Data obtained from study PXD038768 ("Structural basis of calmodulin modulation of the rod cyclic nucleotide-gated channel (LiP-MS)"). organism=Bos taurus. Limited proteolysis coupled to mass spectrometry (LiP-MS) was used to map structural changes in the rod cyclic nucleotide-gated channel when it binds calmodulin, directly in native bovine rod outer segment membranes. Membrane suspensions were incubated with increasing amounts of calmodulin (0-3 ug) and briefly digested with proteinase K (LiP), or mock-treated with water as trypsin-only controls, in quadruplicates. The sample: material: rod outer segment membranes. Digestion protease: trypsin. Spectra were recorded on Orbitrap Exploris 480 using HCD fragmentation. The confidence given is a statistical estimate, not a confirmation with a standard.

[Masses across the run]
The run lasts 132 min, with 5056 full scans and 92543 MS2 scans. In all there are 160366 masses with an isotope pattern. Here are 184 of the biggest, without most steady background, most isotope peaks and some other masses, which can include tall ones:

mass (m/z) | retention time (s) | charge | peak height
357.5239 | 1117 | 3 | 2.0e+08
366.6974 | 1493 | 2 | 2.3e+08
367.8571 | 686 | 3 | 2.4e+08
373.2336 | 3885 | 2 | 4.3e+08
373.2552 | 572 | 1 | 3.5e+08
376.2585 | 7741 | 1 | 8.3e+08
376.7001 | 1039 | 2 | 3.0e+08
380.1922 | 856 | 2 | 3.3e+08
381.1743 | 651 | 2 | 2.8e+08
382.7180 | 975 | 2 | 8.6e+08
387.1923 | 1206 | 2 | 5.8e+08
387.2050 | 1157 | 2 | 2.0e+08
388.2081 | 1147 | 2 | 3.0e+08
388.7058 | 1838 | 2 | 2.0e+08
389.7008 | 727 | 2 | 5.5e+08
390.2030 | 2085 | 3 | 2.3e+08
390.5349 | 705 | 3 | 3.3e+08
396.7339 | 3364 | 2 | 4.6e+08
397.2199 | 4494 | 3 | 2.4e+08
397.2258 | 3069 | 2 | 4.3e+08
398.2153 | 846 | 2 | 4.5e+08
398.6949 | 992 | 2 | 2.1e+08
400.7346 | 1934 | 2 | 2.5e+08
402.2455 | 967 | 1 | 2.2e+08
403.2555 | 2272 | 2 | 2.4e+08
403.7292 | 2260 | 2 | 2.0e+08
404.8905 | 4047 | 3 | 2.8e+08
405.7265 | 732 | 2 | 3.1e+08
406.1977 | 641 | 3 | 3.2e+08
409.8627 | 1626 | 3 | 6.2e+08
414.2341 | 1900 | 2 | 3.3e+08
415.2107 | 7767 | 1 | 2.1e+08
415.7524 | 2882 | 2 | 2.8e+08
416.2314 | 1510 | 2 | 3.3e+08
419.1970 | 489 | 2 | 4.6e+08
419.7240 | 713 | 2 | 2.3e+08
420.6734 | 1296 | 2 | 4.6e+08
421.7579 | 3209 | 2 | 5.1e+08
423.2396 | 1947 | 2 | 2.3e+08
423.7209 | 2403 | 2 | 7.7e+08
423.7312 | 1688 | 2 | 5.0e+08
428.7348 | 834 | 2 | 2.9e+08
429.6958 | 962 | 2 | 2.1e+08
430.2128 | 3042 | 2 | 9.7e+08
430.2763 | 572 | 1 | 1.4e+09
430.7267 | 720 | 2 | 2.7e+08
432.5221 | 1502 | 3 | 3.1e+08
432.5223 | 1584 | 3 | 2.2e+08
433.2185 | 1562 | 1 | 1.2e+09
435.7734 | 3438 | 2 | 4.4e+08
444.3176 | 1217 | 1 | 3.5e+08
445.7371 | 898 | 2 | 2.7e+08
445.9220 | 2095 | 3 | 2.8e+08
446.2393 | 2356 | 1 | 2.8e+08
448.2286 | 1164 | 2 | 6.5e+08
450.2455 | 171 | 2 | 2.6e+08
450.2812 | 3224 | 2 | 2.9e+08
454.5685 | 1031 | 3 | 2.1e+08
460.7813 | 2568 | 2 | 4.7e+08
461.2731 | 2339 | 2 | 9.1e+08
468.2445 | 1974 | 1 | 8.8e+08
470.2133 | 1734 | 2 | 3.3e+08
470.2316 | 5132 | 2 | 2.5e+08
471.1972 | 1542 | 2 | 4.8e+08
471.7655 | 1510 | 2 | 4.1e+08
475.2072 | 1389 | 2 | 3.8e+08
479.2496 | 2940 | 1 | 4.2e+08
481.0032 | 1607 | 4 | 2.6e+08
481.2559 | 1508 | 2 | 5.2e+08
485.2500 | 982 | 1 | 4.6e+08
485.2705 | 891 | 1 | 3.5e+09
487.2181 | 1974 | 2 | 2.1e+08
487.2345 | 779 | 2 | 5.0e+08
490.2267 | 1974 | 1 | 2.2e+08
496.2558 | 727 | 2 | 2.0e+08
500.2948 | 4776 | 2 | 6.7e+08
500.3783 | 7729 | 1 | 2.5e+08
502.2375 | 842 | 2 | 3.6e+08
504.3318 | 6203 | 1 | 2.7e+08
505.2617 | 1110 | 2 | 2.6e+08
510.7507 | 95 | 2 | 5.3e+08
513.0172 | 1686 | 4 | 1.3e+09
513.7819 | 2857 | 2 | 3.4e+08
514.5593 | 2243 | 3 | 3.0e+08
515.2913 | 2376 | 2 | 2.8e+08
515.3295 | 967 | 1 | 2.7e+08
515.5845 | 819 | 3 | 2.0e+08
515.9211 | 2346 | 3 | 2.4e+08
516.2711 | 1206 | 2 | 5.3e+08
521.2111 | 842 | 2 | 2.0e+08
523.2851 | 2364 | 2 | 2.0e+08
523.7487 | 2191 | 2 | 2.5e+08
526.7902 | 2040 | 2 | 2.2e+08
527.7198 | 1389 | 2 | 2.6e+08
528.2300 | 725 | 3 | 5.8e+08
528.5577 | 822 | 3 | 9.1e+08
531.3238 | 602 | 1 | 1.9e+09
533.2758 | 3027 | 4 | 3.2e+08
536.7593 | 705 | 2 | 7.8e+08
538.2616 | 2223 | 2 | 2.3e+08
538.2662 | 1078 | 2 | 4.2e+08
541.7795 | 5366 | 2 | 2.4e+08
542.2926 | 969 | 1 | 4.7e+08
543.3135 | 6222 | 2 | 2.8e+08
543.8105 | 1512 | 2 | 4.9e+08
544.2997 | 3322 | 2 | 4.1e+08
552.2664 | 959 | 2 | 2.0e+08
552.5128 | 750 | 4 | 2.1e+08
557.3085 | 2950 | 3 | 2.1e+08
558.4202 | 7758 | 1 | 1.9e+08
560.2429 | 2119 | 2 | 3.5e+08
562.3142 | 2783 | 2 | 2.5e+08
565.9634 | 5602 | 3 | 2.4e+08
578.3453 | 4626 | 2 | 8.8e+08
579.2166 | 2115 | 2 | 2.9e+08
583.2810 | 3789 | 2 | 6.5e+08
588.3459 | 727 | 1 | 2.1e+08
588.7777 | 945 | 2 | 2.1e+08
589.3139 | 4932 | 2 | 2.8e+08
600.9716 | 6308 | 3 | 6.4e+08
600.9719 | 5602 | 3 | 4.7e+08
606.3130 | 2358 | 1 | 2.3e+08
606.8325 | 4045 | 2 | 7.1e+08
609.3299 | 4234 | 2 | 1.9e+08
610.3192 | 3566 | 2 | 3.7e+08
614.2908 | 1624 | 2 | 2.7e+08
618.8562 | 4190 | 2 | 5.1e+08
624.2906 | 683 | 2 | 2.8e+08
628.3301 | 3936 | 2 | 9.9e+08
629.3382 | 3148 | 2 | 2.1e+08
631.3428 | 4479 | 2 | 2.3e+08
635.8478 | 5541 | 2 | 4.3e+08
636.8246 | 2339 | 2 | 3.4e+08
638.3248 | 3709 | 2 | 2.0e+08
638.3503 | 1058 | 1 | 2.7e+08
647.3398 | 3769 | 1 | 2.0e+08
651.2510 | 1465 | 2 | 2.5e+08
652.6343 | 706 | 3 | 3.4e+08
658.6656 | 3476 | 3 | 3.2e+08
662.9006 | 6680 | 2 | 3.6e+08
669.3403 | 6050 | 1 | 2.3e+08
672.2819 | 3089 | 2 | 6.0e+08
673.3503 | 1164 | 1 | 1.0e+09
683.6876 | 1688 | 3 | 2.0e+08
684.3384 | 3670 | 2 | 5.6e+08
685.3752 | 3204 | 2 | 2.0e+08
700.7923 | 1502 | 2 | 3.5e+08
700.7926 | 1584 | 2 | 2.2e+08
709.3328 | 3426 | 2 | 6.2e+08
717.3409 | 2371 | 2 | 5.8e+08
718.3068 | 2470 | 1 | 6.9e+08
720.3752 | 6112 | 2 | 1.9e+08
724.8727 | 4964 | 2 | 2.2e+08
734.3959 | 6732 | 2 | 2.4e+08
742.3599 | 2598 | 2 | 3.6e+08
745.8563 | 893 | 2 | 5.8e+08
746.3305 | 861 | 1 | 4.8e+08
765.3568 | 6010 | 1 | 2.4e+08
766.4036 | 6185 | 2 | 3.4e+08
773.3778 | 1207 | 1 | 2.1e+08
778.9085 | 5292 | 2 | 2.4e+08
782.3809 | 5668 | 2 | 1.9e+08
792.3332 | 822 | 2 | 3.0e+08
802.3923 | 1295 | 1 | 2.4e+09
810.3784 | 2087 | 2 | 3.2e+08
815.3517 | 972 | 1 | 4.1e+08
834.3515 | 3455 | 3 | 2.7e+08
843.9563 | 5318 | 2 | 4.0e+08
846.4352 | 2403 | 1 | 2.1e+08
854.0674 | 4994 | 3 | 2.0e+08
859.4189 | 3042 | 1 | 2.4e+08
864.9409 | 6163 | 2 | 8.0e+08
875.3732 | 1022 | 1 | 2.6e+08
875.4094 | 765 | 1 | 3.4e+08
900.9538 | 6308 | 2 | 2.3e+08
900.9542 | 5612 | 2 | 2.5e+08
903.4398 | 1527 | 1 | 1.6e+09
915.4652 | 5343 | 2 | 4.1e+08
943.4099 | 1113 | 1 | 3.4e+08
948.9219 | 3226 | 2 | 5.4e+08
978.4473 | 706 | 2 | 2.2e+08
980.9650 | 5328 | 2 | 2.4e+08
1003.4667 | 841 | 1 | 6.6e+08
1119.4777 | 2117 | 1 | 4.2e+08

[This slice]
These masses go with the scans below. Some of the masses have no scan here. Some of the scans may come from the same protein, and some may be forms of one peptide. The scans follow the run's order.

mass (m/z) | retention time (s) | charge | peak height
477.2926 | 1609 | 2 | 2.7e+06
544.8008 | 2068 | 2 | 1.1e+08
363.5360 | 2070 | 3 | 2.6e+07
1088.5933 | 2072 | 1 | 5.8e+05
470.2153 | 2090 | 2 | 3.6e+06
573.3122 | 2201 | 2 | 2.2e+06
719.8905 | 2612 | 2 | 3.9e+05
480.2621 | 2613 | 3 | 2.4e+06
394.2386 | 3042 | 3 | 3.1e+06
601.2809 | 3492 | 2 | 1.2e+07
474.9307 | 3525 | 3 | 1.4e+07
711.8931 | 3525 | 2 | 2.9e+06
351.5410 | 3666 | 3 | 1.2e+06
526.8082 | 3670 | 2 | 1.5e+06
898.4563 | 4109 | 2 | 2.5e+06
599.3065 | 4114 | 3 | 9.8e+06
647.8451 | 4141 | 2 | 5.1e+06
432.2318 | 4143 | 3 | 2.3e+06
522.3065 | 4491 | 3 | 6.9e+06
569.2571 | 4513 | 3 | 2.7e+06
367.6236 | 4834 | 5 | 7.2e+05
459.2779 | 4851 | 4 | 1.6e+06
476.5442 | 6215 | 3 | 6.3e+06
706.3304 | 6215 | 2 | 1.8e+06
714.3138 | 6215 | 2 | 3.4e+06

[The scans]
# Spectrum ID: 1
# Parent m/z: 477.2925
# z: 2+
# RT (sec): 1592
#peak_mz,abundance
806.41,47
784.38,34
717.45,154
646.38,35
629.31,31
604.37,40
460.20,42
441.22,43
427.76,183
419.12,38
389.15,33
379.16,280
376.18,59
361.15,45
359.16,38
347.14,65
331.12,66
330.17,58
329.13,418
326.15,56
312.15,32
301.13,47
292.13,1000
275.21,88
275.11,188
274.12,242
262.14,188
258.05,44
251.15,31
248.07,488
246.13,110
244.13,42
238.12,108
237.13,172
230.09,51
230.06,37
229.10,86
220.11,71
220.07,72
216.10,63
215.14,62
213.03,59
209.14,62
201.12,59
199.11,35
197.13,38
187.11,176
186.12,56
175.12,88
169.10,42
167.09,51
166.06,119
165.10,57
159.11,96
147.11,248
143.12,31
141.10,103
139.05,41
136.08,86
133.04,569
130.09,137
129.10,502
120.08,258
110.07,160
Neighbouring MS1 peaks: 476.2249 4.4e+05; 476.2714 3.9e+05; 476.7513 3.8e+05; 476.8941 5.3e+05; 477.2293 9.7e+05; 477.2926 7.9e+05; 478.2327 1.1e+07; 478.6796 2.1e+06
Interpretation: VHLDTLKK
Match confidence: near certain, 98%
Source protein: Cyclic nucleotide-gated channel alpha-1 (CNGA1, Q00194)
Peak annotations:
147.11,y1
275.21,y2
604.37,y5
717.45,y6
427.76,y7++
237.13,b2
129.10,y1-H2O
130.09,y1-NH3
209.14,a2
110.07,imm(H)

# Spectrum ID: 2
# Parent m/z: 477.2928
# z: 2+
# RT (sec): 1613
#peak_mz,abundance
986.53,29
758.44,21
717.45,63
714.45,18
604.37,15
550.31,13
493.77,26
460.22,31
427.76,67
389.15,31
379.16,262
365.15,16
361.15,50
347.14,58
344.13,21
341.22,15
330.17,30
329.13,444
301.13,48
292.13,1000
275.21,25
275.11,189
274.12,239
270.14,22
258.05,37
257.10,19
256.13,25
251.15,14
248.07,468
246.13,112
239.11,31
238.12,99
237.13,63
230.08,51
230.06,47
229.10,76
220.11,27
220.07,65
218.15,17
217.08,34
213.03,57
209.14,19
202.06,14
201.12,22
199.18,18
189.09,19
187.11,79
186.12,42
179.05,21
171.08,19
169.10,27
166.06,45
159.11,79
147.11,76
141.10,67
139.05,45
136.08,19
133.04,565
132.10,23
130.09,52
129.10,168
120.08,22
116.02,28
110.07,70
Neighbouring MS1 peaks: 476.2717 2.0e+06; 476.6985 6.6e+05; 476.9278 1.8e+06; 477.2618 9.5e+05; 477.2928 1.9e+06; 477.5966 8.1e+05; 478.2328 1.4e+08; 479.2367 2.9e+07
Same precursor as scan 1 and at about the same time. Shared peaks include scan 1's b2, y1, y2, y5, y6 and y7++.
Interpretation: VHLDTLKK
Match confidence: likely, 80%
Source protein: Cyclic nucleotide-gated channel alpha-1 (CNGA1, Q00194), if the peptide is right
Peak annotations:
147.11,y1
275.21,y2
604.37,y5
717.45,y6
427.76,y7++
237.13,b2
129.10,y1-H2O
130.09,y1-NH3
209.14,a2
110.07,imm(H)

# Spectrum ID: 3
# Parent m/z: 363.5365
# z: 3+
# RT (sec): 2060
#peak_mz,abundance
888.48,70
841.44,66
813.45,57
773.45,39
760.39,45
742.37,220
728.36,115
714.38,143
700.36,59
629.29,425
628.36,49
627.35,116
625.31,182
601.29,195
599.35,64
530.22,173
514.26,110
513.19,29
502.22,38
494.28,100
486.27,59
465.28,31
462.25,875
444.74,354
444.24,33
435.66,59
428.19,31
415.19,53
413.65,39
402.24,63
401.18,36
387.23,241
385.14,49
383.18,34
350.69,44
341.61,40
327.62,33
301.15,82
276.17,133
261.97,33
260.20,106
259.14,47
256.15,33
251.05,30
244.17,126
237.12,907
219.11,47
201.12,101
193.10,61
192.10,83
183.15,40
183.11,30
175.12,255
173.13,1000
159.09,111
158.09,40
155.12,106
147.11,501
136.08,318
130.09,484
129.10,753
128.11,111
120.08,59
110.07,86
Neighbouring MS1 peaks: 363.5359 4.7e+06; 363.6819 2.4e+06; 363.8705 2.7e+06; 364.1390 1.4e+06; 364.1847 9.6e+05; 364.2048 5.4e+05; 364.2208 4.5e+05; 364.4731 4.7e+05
Interpretation: TVDEREVLK
Match confidence: near certain, 99%
Source protein: Cyclic nucleotide-gated channel alpha-1 (CNGA1, Q00194)
Peak annotations:
147.11,y1
260.20,y2
773.45,y6
387.23,y6++
888.48,y7
444.74,y7++
494.28,y8++
201.12,b2
601.29,b5
301.15,b5++
129.10,y1-H2O
130.09,y1-NH3
183.11,b2-H2O
173.13,a2
401.18,DER internal
415.19,ERE internal
514.26,EREV internal
530.22,DERE internal

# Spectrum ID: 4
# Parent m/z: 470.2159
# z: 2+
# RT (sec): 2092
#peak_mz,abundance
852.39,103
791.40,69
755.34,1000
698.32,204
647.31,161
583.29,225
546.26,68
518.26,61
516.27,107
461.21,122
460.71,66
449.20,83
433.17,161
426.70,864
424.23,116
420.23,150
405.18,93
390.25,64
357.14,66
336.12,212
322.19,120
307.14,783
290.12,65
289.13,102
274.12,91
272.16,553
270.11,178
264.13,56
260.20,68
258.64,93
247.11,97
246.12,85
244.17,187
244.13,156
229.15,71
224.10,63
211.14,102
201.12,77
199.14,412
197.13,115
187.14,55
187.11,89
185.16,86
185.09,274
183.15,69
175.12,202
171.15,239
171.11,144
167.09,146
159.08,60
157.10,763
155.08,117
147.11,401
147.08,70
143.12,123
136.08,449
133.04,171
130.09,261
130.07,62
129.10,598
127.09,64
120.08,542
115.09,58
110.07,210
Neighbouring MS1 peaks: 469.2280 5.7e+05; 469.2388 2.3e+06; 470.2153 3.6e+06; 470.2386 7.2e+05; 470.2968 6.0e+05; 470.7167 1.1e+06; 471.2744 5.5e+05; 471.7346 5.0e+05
Interpretation: SPGDYIC[+57.0215]K
Match confidence: near certain, 99%
Source protein: Cyclic nucleotide-gated channel alpha-1 (CNGA1, Q00194) (or a close relative)
Peak annotations:
147.11,y1
307.14,y2
420.23,y3
583.29,y4
698.32,y5
755.34,y6
852.39,y7
426.70,y7++
185.09,b2
357.14,b4
129.10,y1-H2O
130.09,y1-NH3
289.13,y2-H2O
290.12,y2-NH3
224.10,b3-H2O
157.10,a2
461.21,precursor-H2O++
127.09,PG-CO internal
155.08,PG internal
270.11,PGD internal
274.12,IC[+57.0215] internal
336.12,GDY internal
433.17,PGDY internal
449.20,GDYI internal
546.26,PGDYI internal
133.04,imm(C(cam))
136.08,imm(Y)

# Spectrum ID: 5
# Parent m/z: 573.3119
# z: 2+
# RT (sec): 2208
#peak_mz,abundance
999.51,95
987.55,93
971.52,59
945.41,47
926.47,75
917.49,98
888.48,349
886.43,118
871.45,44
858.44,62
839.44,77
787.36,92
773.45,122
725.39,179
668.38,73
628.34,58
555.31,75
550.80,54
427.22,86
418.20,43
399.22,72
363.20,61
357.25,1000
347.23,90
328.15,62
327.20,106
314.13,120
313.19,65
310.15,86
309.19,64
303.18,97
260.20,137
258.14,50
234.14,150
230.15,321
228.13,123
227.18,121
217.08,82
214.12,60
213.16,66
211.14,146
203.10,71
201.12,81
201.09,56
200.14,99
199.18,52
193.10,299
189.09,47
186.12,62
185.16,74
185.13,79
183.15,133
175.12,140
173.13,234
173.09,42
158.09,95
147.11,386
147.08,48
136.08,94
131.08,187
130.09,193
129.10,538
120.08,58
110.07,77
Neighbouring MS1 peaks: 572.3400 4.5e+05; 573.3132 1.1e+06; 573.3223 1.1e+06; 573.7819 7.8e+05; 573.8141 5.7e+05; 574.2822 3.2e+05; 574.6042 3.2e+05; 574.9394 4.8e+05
Compared with scan 3, this peptide measures about 57.02 Da heavier. Shared peaks include that scan's y1, y2, y6 and y7. Moved by the same mass: that scan's b2 to 258.14.
Interpretation: [+57.0215]-TVDEREVLK
Match confidence: very likely, 85%
Source protein: Cyclic nucleotide-gated channel alpha-1 (CNGA1, Q00194)
Peak annotations:
147.11,y1
260.20,y2
773.45,y6
888.48,y7
987.55,y8
258.14,b2
787.36,b6
886.43,b7
999.51,b8
129.10,y1-H2O
130.09,y1-NH3
871.45,y7-NH3
131.08,a1
230.15,a2
971.52,a8

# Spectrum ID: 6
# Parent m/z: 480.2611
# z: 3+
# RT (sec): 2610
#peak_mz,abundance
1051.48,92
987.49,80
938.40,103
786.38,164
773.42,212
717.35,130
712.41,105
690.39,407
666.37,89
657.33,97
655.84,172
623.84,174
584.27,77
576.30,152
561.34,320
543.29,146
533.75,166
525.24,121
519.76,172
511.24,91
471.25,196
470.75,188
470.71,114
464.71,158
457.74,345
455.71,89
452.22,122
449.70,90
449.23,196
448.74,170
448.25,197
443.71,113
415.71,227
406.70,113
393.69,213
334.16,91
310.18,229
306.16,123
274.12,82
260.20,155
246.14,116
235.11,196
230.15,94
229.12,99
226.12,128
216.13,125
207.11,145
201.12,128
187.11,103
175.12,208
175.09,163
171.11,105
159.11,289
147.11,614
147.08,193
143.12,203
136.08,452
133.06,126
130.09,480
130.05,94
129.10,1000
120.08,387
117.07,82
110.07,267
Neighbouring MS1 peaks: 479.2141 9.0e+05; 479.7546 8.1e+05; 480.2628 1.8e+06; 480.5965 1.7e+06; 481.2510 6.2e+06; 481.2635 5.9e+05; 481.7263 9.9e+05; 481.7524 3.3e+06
Interpretation: KGDIGREM[+15.9949]YIIK
Match confidence: near certain, 99%
Source protein: Cyclic nucleotide-gated channel alpha-1 (CNGA1, Q00194) (or a close relative)
Peak annotations:
147.11,y1
260.20,y2
655.84,y11++
452.22,b8++
533.75,b9++
129.10,y1-H2O
130.09,y1-NH3
623.84,y11-CH4SO++
443.71,b8-NH3++
525.24,b9-NH3++
136.08,imm(Y)

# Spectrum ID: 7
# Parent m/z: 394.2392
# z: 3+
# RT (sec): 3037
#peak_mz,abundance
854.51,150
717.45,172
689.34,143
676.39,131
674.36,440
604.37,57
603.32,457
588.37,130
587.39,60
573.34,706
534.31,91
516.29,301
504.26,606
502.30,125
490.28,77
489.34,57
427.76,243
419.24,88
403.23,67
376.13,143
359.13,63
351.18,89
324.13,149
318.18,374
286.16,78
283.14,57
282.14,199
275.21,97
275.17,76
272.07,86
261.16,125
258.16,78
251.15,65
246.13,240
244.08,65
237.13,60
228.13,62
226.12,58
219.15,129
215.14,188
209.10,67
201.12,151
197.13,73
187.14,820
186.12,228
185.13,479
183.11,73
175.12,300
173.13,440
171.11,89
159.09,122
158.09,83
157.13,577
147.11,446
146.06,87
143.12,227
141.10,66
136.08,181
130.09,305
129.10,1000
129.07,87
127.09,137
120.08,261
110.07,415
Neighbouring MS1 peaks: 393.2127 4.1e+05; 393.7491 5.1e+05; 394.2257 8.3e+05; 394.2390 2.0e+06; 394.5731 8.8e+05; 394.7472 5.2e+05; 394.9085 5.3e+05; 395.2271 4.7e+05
Compared with scan 1, the neutral mass is about 227.13 Da heavier. Shared peaks include scan 1's y1, y2, y6 and y7++.
Interpretation: INVHLDTLKK
Match confidence: near certain, 99%
Source protein: Cyclic nucleotide-gated channel alpha-1 (CNGA1, Q00194)
Peak annotations:
147.11,y1
275.21,y2
489.34,y4
717.45,y6
854.51,y7
427.76,y7++
534.31,y9++
228.13,b2
129.10,y1-H2O
130.09,y1-NH3
419.24,y7-NH3++
674.36,b6-H2O
110.07,imm(H)

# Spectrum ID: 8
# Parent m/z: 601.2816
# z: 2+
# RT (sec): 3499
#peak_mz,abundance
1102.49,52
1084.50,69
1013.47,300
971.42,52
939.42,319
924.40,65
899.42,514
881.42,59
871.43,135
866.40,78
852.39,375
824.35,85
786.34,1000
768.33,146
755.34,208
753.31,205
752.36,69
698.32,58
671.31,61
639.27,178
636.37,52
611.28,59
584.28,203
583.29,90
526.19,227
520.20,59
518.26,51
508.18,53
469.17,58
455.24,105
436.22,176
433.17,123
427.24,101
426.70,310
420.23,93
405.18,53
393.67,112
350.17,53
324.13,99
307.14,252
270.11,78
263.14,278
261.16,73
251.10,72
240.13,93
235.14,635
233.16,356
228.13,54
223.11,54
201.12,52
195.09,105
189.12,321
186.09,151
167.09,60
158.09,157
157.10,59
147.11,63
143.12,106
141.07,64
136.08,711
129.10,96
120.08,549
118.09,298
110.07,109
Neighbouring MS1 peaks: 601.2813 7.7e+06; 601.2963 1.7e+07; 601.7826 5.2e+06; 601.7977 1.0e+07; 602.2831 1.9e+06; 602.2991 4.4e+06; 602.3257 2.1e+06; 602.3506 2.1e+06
Relative to scan 4, the neutral mass is about 262.13 Da heavier. Shared peaks include scan 4's y1, y2, y3, y4, y5, y6, y7 and y7++.
Interpretation: VYSPGDYIC[+57.0215]K
Match confidence: near certain, 99%
Source protein: Cyclic nucleotide-gated channel alpha-1 (CNGA1, Q00194)
Peak annotations:
147.11,y1
307.14,y2
420.23,y3
583.29,y4
698.32,y5
755.34,y6
852.39,y7
426.70,y7++
939.42,y8
1102.49,y9
263.14,b2
350.17,b3
129.10,y1-H2O
235.14,a2
270.11,PGD internal
405.18,YSPG internal
433.17,PGDY internal
136.08,imm(Y)

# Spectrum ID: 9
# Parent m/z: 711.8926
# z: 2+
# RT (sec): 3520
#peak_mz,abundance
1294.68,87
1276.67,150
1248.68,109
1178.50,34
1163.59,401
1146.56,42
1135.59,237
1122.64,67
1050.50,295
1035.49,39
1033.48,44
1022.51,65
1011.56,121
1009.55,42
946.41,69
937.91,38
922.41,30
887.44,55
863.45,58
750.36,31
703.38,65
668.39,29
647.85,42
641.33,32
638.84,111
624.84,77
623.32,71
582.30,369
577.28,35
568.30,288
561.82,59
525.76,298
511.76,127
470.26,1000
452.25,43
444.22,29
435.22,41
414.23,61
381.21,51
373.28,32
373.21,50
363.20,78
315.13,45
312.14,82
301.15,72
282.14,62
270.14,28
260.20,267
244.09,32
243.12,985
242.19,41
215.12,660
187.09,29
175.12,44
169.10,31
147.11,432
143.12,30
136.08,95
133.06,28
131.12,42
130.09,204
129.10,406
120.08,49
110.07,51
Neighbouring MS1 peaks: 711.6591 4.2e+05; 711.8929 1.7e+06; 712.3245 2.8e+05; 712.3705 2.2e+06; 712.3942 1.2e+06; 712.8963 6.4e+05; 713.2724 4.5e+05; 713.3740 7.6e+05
Relative to scan 6, the neutral mass is about 15.99 Da lighter. Shared peaks include that scan's y1 and y2. Shifted by that mass, divided by the ion's charge: scan 6's b8++ to 444.22, b9++ to 525.76, y11++ to 647.85.
Interpretation: KGDIGREMYIIK
Match confidence: near certain, 99%
Source protein: Cyclic nucleotide-gated channel alpha-1 (CNGA1, Q00194) (or a close relative)
Peak annotations:
147.11,y1
260.20,y2
373.28,y3
1009.55,y8
1122.64,y9
561.82,y9++
1294.68,y11
647.85,y11++
301.15,b3
414.23,b4
887.44,b8
444.22,b8++
1050.50,b9
525.76,b9++
1163.59,b10
582.30,b10++
1276.67,b11
638.84,b11++
129.10,y1-H2O
130.09,y1-NH3
242.19,y2-H2O
169.10,b2-NH3
435.22,b8-H2O++
1033.48,b9-NH3
1146.56,b10-NH3
1022.51,a9
1135.59,a10
1248.68,a11
703.38,precursor-NH3++
136.08,imm(Y)

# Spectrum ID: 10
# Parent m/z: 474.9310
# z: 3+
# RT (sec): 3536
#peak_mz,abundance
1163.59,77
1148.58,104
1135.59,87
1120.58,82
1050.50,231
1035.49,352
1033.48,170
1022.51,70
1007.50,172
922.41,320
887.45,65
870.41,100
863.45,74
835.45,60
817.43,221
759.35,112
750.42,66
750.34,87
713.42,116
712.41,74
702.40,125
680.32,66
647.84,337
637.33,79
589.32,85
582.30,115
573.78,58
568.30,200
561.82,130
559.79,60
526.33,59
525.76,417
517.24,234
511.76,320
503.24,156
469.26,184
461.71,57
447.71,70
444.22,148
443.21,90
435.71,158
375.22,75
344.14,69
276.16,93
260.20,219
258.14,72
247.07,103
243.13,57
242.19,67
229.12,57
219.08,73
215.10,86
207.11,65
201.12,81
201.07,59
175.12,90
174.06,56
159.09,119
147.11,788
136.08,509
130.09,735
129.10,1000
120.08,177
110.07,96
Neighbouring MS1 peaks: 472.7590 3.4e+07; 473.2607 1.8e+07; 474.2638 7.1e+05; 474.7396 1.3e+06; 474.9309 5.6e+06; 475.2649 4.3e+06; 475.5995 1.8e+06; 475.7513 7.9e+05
The same neutral mass as scan 9, at another charge and at about the same time. The peaks in common include scan 9's b9, b9++, b10, b10++, y1, y2, y9++ and y11++.
Interpretation: KGDIGREMYIIK
Match confidence: near certain, 99%
Source protein: Cyclic nucleotide-gated channel alpha-1 (CNGA1, Q00194) (or a close relative)
Peak annotations:
147.11,y1
260.20,y2
561.82,y9++
647.84,y11++
887.45,b8
444.22,b8++
1050.50,b9
525.76,b9++
1163.59,b10
582.30,b10++
129.10,y1-H2O
130.09,y1-NH3
242.19,y2-H2O
870.41,b8-NH3
435.71,b8-NH3++
1033.48,b9-NH3
517.24,b9-NH3++
573.78,b10-NH3++
1022.51,a9
1135.59,a10
469.26,precursor-NH3+++
201.12,DI-CO internal
229.12,DI internal
136.08,imm(Y)

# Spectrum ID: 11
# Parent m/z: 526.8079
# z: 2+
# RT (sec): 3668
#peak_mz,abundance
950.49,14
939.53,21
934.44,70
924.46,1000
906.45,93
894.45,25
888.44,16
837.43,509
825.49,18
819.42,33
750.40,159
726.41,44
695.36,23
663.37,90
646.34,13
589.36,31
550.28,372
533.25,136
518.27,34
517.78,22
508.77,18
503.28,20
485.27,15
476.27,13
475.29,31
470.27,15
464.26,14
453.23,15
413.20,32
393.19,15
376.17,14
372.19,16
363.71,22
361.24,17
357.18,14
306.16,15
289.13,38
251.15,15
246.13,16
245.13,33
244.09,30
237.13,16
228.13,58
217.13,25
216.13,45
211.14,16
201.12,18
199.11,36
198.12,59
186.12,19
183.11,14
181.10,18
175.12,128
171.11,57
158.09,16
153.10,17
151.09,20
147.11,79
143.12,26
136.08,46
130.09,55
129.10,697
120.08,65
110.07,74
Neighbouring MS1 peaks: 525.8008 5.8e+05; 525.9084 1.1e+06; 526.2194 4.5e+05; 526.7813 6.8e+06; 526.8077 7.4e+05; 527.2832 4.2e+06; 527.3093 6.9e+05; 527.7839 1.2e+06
Compared with scan 7, this peptide measures about 128.09 Da lighter. Recurring here: scan 7's b2 and y1. Moved by the same mass, divided by the ion's charge: scan 7's y4 to 361.24 (y3 here), y6 to 589.36 (y5 here), y7 to 726.41 (y6 here), y7++ to 363.71 (y6++ here), y9++ to 470.27 (y8++ here).
Interpretation: INVHLDTLK
Match confidence: very likely, 90%
Source protein: Cyclic nucleotide-gated channel alpha-1 (CNGA1, Q00194)
Peak annotations:
147.11,y1
361.24,y3
476.27,y4
589.36,y5
726.41,y6
363.71,y6++
825.49,y7
939.53,y8
470.27,y8++
228.13,b2
464.26,b4
129.10,y1-H2O
130.09,y1-NH3
110.07,imm(H)

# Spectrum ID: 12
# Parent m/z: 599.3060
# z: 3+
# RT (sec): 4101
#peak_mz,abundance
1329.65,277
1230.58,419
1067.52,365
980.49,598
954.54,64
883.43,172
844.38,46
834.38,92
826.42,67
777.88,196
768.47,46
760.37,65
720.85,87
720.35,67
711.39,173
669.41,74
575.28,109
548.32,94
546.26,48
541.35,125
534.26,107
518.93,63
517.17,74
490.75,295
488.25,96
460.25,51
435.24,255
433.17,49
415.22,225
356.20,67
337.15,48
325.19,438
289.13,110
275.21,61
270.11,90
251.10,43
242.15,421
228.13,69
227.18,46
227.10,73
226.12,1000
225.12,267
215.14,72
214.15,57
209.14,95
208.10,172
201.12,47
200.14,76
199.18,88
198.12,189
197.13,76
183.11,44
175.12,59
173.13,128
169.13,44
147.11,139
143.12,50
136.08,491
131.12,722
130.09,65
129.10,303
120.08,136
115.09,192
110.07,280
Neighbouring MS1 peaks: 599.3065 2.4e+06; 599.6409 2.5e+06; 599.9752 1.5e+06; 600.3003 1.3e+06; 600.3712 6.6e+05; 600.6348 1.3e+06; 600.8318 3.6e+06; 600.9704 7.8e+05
Interpretation: LQPQVYSPGDYIC[+57.0215]KK
Match confidence: near certain, 99%
Source protein: Cyclic nucleotide-gated channel alpha-1 (CNGA1, Q00194)
Peak annotations:
147.11,y1
275.21,y2
435.24,y3
548.32,y4
711.39,y5
356.20,y5++
826.42,y6
883.43,y7
980.49,y8
490.75,y8++
1067.52,y9
534.26,y9++
1230.58,y10
1329.65,y11
777.88,y13++
518.93,y13+++
242.15,b2
129.10,y1-H2O
130.09,y1-NH3
720.35,y12-H2O++
720.85,y12-NH3++
225.12,b2-NH3
214.15,a2
198.12,QP-CO internal
200.14,QV-CO internal
226.12,QP internal
228.13,QV internal
251.10,YS internal
270.11,PGD internal
289.13,C[+57.0215]K internal
325.19,PQV internal
433.17,PGDY internal
488.25,PQVY internal
546.26,PGDYI internal
575.28,PQVYS internal
136.08,imm(Y)

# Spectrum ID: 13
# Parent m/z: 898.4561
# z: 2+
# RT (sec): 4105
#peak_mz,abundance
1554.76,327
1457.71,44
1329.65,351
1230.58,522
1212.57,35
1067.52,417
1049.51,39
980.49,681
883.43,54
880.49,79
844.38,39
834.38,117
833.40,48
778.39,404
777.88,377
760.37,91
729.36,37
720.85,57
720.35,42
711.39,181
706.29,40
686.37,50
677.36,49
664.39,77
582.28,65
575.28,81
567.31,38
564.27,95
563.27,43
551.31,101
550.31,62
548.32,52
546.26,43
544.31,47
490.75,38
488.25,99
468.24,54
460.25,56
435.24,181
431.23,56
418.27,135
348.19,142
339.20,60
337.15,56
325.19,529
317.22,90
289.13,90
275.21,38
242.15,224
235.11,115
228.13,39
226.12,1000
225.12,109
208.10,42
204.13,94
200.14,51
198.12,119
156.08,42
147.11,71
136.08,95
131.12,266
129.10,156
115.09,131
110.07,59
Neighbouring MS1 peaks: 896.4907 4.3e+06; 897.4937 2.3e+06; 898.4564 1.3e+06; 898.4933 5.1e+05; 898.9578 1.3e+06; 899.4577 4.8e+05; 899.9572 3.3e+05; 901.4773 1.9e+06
Same neutral mass as scan 12, at another charge and at about the same time. The peaks in common include that scan's y5, y7, y8, y8++, y9, y10, y11 and y13++.
Interpretation: LQPQVYSPGDYIC[+57.0215]KK
Match confidence: near certain, 99%
Source protein: Cyclic nucleotide-gated channel alpha-1 (CNGA1, Q00194)
Peak annotations:
147.11,y1
275.21,y2
435.24,y3
548.32,y4
711.39,y5
883.43,y7
980.49,y8
490.75,y8++
1067.52,y9
1230.58,y10
1329.65,y11
1457.71,y12
729.36,y12++
1554.76,y13
777.88,y13++
242.15,b2
339.20,b3
129.10,y1-H2O
1049.51,y9-H2O
1212.57,y10-H2O
720.35,y12-H2O++
720.85,y12-NH3++
833.40,y14-NH3++
225.12,b2-NH3
198.12,QP-CO internal
200.14,QV-CO internal
226.12,QP internal
228.13,QV internal
289.13,C[+57.0215]K internal
325.19,PQV internal
488.25,PQVY internal
575.28,PQVYS internal
706.29,PGDYIC[+57.0215] internal
136.08,imm(Y)
778.39,y13++ 13C

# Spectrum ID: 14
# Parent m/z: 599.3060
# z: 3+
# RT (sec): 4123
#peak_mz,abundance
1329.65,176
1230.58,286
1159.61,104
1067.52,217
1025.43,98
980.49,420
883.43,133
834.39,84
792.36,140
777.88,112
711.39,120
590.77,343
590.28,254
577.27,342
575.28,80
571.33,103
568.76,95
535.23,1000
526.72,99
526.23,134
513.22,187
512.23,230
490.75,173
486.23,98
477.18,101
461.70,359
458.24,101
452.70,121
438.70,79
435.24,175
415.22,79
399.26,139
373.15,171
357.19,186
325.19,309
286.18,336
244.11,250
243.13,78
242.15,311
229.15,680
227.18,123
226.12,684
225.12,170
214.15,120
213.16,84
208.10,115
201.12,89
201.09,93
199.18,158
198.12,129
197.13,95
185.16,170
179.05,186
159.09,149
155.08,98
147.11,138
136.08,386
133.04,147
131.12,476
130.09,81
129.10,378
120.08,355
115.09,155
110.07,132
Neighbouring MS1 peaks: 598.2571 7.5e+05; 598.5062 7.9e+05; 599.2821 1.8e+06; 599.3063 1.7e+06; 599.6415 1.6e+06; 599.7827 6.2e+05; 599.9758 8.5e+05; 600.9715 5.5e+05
The same precursor as scan 12 and at about the same time. Recurring here: that scan's y5, y7, y8, y8++, y9, y10, y11 and y13++.
Interpretation: LQPQVYSPGDYIC[+57.0215]KK
Match confidence: near certain, 99%
Source protein: Cyclic nucleotide-gated channel alpha-1 (CNGA1, Q00194)
Peak annotations:
147.11,y1
435.24,y3
711.39,y5
883.43,y7
980.49,y8
490.75,y8++
1067.52,y9
1230.58,y10
1329.65,y11
777.88,y13++
242.15,b2
129.10,y1-H2O
130.09,y1-NH3
225.12,b2-NH3
214.15,a2
325.19,PQV internal
575.28,PQVYS internal
133.04,imm(C(cam))
136.08,imm(Y)

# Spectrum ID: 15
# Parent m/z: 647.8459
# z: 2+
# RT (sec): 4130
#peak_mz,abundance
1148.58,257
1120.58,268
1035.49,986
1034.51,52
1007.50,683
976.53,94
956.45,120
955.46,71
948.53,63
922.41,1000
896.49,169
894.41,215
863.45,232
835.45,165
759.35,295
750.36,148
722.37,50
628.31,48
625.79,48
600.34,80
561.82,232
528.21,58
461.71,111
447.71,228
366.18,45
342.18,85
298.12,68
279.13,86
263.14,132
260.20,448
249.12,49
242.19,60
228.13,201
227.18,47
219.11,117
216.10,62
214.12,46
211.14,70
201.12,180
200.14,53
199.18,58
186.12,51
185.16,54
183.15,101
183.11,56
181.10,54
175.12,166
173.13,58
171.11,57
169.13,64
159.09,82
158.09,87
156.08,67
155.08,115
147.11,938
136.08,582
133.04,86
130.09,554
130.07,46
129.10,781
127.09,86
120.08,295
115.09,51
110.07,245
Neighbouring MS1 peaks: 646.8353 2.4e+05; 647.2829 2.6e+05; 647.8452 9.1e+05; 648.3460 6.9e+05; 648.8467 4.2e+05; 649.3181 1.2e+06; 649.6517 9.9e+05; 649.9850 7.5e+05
Relative to scan 9, the neutral mass is about 128.09 Da lighter. Shared peaks include scan 9's y1, y2 and y9++. Moved by the same mass, divided by the ion's charge: scan 9's b8 to 759.35 (b7 here), b9 to 922.41 (b8 here), b9++ to 461.71 (b8++ here), b10 to 1035.49 (b9 here), b11 to 1148.58 (b10 here).
Interpretation: GDIGREMYIIK
Match confidence: very likely, 95%
Source protein: Cyclic nucleotide-gated channel alpha-1 (CNGA1, Q00194) (or a close relative)
Peak annotations:
147.11,y1
260.20,y2
561.82,y9++
628.31,b6
759.35,b7
922.41,b8
461.71,b8++
1035.49,b9
1148.58,b10
129.10,y1-H2O
130.09,y1-NH3
242.19,y2-H2O
894.41,a8
1007.50,a9
1120.58,a10
171.11,IG internal
199.18,II-CO internal
227.18,II internal
136.08,imm(Y)

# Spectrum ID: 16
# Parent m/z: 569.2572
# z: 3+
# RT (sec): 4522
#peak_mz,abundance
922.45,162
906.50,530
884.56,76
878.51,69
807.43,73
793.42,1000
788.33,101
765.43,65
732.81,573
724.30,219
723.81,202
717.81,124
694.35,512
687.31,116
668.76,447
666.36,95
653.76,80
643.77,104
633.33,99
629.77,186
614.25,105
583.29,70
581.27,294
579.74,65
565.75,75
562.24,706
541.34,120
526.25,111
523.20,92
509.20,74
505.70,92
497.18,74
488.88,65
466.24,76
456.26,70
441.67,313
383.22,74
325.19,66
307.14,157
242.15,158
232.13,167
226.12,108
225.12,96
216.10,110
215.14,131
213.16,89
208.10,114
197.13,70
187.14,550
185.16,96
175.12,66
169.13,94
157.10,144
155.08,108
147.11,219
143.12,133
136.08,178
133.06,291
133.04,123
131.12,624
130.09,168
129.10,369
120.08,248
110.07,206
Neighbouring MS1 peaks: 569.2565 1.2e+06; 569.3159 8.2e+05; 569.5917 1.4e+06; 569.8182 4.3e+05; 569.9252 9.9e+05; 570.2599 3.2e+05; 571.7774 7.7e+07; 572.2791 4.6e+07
Interpretation: LQPQVYSPGDYIC[+57.0215]K plus a calcium ion in place of two protons (+37.947 Da), site not determined
Match confidence: toss-up, 40%
Source protein: Cyclic nucleotide-gated channel alpha-1 (CNGA1, Q00194), if the peptide is right
Peak annotations:
147.11,y1
307.14,y2
583.29,y4
732.81,y12++
488.88,y12+++
242.15,b2
129.10,y1-H2O
130.09,y1-NH3
723.81,y12-H2O++
724.30,y12-NH3++
788.33,y13-NH3++
225.12,b2-NH3
133.04,imm(C(cam))
136.08,imm(Y)

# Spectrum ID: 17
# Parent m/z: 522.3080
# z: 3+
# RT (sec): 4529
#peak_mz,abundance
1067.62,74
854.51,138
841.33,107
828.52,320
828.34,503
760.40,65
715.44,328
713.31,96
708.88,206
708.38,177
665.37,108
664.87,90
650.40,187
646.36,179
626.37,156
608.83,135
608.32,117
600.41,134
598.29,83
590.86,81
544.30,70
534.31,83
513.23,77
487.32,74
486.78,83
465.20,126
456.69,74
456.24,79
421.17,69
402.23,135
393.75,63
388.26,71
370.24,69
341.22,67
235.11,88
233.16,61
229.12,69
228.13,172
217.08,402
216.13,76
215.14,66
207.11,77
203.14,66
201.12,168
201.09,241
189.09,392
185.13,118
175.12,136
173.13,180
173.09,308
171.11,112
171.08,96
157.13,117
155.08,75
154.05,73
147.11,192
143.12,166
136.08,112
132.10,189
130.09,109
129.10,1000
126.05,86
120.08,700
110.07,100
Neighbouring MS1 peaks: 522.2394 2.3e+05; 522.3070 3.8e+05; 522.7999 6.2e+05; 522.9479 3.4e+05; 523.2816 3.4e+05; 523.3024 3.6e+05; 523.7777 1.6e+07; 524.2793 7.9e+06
Relative to scan 7, this peptide measures about 384.21 Da heavier. The peaks in common include scan 7's y1, y7 and y9++.
Interpretation: AEIAINVHLDTLKK
Match confidence: very likely, 90%
Source protein: Cyclic nucleotide-gated channel alpha-1 (CNGA1, Q00194)
Peak annotations:
147.11,y1
854.51,y7
1067.62,y9
534.31,y9++
590.86,y10++
626.37,y11++
201.09,b2
129.10,y1-H2O
130.09,y1-NH3
173.09,a2
110.07,imm(H)

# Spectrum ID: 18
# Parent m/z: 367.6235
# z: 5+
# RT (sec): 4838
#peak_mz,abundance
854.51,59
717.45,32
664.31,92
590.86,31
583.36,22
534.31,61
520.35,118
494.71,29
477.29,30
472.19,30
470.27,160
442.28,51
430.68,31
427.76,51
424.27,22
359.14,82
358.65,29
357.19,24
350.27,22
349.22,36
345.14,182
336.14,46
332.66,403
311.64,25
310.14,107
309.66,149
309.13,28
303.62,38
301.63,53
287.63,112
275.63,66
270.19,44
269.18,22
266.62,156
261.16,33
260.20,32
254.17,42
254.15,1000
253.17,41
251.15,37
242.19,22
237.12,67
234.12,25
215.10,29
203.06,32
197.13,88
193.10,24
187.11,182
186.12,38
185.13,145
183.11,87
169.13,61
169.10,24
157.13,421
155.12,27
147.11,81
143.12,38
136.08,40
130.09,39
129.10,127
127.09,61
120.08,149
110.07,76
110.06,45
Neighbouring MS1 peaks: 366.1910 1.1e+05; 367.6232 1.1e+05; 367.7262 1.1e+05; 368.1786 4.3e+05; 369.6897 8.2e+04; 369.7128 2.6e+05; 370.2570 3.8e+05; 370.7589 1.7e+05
Relative to scan 17, this peptide measures about 269.18 Da heavier. The peaks in common include that scan's y1, y7, y9++ and y10++. Moved by the same mass: that scan's b2 to 470.27 (b4 here).
Interpretation: LRAEIAINVHLDTLKK
Match confidence: very likely, 90%
Source protein: Cyclic nucleotide-gated channel alpha-1 (CNGA1, Q00194)
Peak annotations:
147.11,y1
717.45,y6
854.51,y7
427.76,y7++
477.29,y8++
534.31,y9++
590.86,y10++
270.19,b2
470.27,b4
583.36,b5
129.10,y1-H2O
130.09,y1-NH3
253.17,b2-NH3
127.09,b2-NH3++
442.28,a4
110.07,imm(H)

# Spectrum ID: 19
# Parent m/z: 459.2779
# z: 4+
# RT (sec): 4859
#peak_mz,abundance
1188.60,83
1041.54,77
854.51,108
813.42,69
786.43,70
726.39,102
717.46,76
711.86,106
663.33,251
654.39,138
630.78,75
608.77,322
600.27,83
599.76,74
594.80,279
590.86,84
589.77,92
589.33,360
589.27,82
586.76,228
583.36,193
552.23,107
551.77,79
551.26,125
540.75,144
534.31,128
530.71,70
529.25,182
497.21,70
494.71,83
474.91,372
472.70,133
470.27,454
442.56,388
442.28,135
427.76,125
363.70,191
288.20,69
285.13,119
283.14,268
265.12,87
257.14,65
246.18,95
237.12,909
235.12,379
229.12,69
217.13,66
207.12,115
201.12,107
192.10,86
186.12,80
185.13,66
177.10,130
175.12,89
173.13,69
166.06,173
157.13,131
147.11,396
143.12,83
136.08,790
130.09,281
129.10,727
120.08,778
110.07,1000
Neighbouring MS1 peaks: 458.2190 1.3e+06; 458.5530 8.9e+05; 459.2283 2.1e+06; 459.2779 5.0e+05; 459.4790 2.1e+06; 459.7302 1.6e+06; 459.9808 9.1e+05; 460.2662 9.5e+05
Same neutral mass as scan 18, at another charge and at about the same time. Shared peaks include that scan's b4, b5, y1, y6, y7, y7++, y9++ and y10++.
Interpretation: LRAEIAINVHLDTLKK
Match confidence: very likely, 90%
Source protein: Cyclic nucleotide-gated channel alpha-1 (CNGA1, Q00194)
Peak annotations:
147.11,y1
717.46,y6
854.51,y7
427.76,y7++
534.31,y9++
590.86,y10++
470.27,b4
583.36,b5
654.39,b6
129.10,y1-H2O
130.09,y1-NH3
442.28,a4
110.07,imm(H)

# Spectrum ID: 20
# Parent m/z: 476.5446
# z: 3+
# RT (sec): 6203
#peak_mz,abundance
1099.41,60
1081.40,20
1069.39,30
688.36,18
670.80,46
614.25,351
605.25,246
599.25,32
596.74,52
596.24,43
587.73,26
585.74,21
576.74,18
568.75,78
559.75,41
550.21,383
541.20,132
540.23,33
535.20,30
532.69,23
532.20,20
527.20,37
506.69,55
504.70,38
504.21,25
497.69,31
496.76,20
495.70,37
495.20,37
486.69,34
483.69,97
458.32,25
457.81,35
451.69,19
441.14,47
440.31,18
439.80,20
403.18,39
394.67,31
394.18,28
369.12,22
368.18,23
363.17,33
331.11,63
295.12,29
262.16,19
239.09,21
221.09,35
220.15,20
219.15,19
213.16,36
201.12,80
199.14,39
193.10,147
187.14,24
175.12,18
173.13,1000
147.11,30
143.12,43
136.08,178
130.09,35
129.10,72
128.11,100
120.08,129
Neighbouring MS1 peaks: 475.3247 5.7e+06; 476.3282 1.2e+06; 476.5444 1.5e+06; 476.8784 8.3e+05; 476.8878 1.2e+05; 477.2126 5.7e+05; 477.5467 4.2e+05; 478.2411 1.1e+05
Interpretation: SIGYSDLFC[+57.0215]LSK and a calcium ion in place of two protons (+37.947 Da), position not fixed by the fragments
Match confidence: very likely, 90%
Source protein: Cyclic nucleotide-gated channel alpha-1 (CNGA1, Q00194) (or a close relative)
Peak annotations:
147.11,y1
504.21,y8++
585.74,y9++
614.25,y10++
670.80,y11++
201.12,b2
1081.40,b9
129.10,y1-H2O
130.09,y1-NH3
451.69,y7-H2O++
495.20,y8-H2O++
495.70,y8-NH3++
576.74,y9-H2O++
605.25,y10-H2O++
173.13,a2
193.10,GY-CO internal
221.09,GY internal
120.08,imm(F)
136.08,imm(Y)

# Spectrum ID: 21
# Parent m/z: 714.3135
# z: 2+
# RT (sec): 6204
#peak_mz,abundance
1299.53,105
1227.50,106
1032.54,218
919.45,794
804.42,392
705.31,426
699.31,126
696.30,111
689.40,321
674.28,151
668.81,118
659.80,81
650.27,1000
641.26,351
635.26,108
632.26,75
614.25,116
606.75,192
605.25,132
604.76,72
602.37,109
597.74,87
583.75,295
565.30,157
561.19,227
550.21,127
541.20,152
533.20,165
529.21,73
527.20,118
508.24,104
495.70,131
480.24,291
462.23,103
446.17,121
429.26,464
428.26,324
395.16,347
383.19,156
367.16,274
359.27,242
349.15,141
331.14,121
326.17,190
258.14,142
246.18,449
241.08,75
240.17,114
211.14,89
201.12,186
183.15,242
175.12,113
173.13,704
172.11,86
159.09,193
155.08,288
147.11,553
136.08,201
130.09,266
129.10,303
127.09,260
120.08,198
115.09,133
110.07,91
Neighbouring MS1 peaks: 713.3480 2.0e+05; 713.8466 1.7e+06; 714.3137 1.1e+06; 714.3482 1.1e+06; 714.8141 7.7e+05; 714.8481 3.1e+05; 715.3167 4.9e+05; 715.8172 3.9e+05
Interpretation: SIGYSDLFC[+57.0215]LSK with a calcium ion in place of two protons (+37.947 Da) (unlocalised)
Match confidence: long shot, 30%
Source protein: Cyclic nucleotide-gated channel alpha-1 (CNGA1, Q00194) (or a close relative), if the peptide is right
Peak annotations:
147.11,y1
1227.50,y10
614.25,y10++
201.12,b2
258.14,b3
508.24,b5
129.10,y1-H2O
130.09,y1-NH3
495.70,y8-NH3++
605.25,y10-H2O++
173.13,a2
480.24,a5
705.31,precursor-H2O++
120.08,imm(F)
136.08,imm(Y)

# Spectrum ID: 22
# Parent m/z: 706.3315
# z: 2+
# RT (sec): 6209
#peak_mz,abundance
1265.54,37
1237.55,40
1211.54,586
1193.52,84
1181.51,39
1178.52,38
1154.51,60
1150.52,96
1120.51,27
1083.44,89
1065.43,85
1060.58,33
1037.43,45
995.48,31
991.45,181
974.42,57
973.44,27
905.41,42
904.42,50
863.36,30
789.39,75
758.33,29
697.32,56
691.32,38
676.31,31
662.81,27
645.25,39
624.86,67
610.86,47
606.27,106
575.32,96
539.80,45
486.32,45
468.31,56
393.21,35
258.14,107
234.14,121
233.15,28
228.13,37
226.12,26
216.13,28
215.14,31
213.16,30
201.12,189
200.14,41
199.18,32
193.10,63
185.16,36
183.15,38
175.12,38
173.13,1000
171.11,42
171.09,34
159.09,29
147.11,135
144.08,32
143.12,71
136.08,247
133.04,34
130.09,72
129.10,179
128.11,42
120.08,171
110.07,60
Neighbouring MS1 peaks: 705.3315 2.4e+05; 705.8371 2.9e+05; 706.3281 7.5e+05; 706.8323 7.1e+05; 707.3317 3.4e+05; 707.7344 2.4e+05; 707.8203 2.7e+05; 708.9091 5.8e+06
Against scan 20, this peptide measures about 15.96 Da lighter. Recurring here: that scan's b2 and y1. Moved by the same mass, divided by the ion's charge: scan 20's b9 to 1065.43, y10++ to 606.27, y11++ to 662.81.
Interpretation: SIGYSDLFC[+57.0215]LSK, carrying a sodium ion in place of a proton (+21.982 Da) at an undetermined site
Match confidence: very likely, 90%
Source protein: Cyclic nucleotide-gated channel alpha-1 (CNGA1, Q00194) (or a close relative)
Peak annotations:
147.11,y1
234.14,y2
904.42,y7
991.45,y8
1154.51,y9
1211.54,y10
606.27,y10++
662.81,y11++
201.12,b2
258.14,b3
645.25,b6
758.33,b7
905.41,b8
1065.43,b9
1178.52,b10
1265.54,b11
129.10,y1-H2O
130.09,y1-NH3
216.13,y2-H2O
973.44,y8-H2O
974.42,y8-NH3
1193.52,y10-H2O
173.13,a2
1037.43,a9
1150.52,a10
1237.55,a11
697.32,precursor-H2O++
143.12,IG-CO internal
171.11,IG internal
120.08,imm(F)
133.04,imm(C(cam))
136.08,imm(Y)

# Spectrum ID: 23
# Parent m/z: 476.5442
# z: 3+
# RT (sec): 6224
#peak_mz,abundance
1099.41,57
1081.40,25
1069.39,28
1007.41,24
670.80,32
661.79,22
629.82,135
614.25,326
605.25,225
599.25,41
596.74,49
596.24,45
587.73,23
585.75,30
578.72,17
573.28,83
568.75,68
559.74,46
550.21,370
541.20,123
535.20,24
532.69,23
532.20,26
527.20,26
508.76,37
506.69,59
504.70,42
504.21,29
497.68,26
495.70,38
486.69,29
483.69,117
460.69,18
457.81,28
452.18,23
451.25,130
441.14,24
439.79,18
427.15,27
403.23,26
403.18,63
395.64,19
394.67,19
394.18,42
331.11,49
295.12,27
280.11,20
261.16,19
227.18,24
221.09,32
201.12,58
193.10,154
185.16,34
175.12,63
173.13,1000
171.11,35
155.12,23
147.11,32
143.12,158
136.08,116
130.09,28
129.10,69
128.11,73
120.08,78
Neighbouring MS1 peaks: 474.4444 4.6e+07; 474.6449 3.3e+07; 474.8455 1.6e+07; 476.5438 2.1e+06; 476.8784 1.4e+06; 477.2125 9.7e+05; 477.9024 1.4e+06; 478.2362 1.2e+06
Same precursor as scan 20 and at about the same time. The peaks in common include that scan's b2, b9, y1, y8++, y9++, y10++ and y11++.
Interpretation: SIGYSDLFC[+57.0215]LSK, carrying a calcium ion in place of two protons (+37.947 Da) at an undetermined site
Match confidence: very likely, 90%
Source protein: Cyclic nucleotide-gated channel alpha-1 (CNGA1, Q00194) (or a close relative)
Peak annotations:
147.11,y1
460.69,y7++
1007.41,y8
504.21,y8++
585.75,y9++
614.25,y10++
670.80,y11++
201.12,b2
1081.40,b9
129.10,y1-H2O
130.09,y1-NH3
452.18,y7-NH3++
495.70,y8-NH3++
605.25,y10-H2O++
661.79,y11-H2O++
173.13,a2
143.12,IG-CO internal
171.11,IG internal
193.10,GY-CO internal
221.09,GY internal
120.08,imm(F)
136.08,imm(Y)

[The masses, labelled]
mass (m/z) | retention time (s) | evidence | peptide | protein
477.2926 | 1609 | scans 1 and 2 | VHLDTLKK | CNGA1
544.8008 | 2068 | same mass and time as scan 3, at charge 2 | TVDEREVLK | CNGA1
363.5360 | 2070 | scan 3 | TVDEREVLK | CNGA1
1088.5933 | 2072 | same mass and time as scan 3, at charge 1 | TVDEREVLK | CNGA1
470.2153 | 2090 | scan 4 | SPGDYIC[+57.0215]K | CNGA1 (or a close relative)
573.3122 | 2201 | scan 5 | [+57.0215]-TVDEREVLK | CNGA1
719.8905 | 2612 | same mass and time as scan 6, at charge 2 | KGDIGREM[+15.9949]YIIK | CNGA1 (or a close relative)
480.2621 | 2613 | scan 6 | KGDIGREM[+15.9949]YIIK | CNGA1 (or a close relative)
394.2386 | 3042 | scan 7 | INVHLDTLKK | CNGA1
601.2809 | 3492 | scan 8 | VYSPGDYIC[+57.0215]K | CNGA1
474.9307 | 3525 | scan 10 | KGDIGREMYIIK | CNGA1 (or a close relative)
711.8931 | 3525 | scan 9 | KGDIGREMYIIK | CNGA1 (or a close relative)
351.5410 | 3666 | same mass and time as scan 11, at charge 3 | INVHLDTLK | CNGA1
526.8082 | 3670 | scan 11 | INVHLDTLK | CNGA1
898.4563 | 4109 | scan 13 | LQPQVYSPGDYIC[+57.0215]KK | CNGA1
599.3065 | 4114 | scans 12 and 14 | LQPQVYSPGDYIC[+57.0215]KK | CNGA1
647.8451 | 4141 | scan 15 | GDIGREMYIIK | CNGA1 (or a close relative)
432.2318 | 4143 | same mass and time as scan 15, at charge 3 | GDIGREMYIIK | CNGA1 (or a close relative)
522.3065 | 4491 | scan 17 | AEIAINVHLDTLKK | CNGA1
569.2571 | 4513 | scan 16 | LQPQVYSPGDYIC[+57.0215]K plus a calcium ion in place of two protons (+37.947 Da), site not determined (only a guess) | CNGA1, if the peptide is right
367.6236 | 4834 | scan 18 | LRAEIAINVHLDTLKK | CNGA1
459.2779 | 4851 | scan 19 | LRAEIAINVHLDTLKK | CNGA1
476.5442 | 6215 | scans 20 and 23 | SIGYSDLFC[+57.0215]LSK and a calcium ion in place of two protons (+37.947 Da), position not fixed by the fragments | CNGA1 (or a close relative)
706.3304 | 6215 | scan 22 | SIGYSDLFC[+57.0215]LSK with a sodium ion in place of a proton (+21.982 Da); the site is not settled | CNGA1 (or a close relative)
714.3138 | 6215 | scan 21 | SIGYSDLFC[+57.0215]LSK with a calcium ion in place of two protons (+37.947 Da); the site is not settled (only a guess) | CNGA1 (or a close relative), if the peptide is right

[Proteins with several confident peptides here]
- Scans 1, 3, 4, 5, 6, 7, 8, 9, 10, 11, 12, 13, 14, 15, 17, 18, 19, 20, 22 and 23: 12 peptides of Cyclic nucleotide-gated channel alpha-1 (CNGA1, Q00194). These scans cover residues 445-453, 459-474, 493-518 and 565-576 of its 690 residues. 4 of the peptides could also come from a close relative. Scans 2, 16 and 21 may belong here too.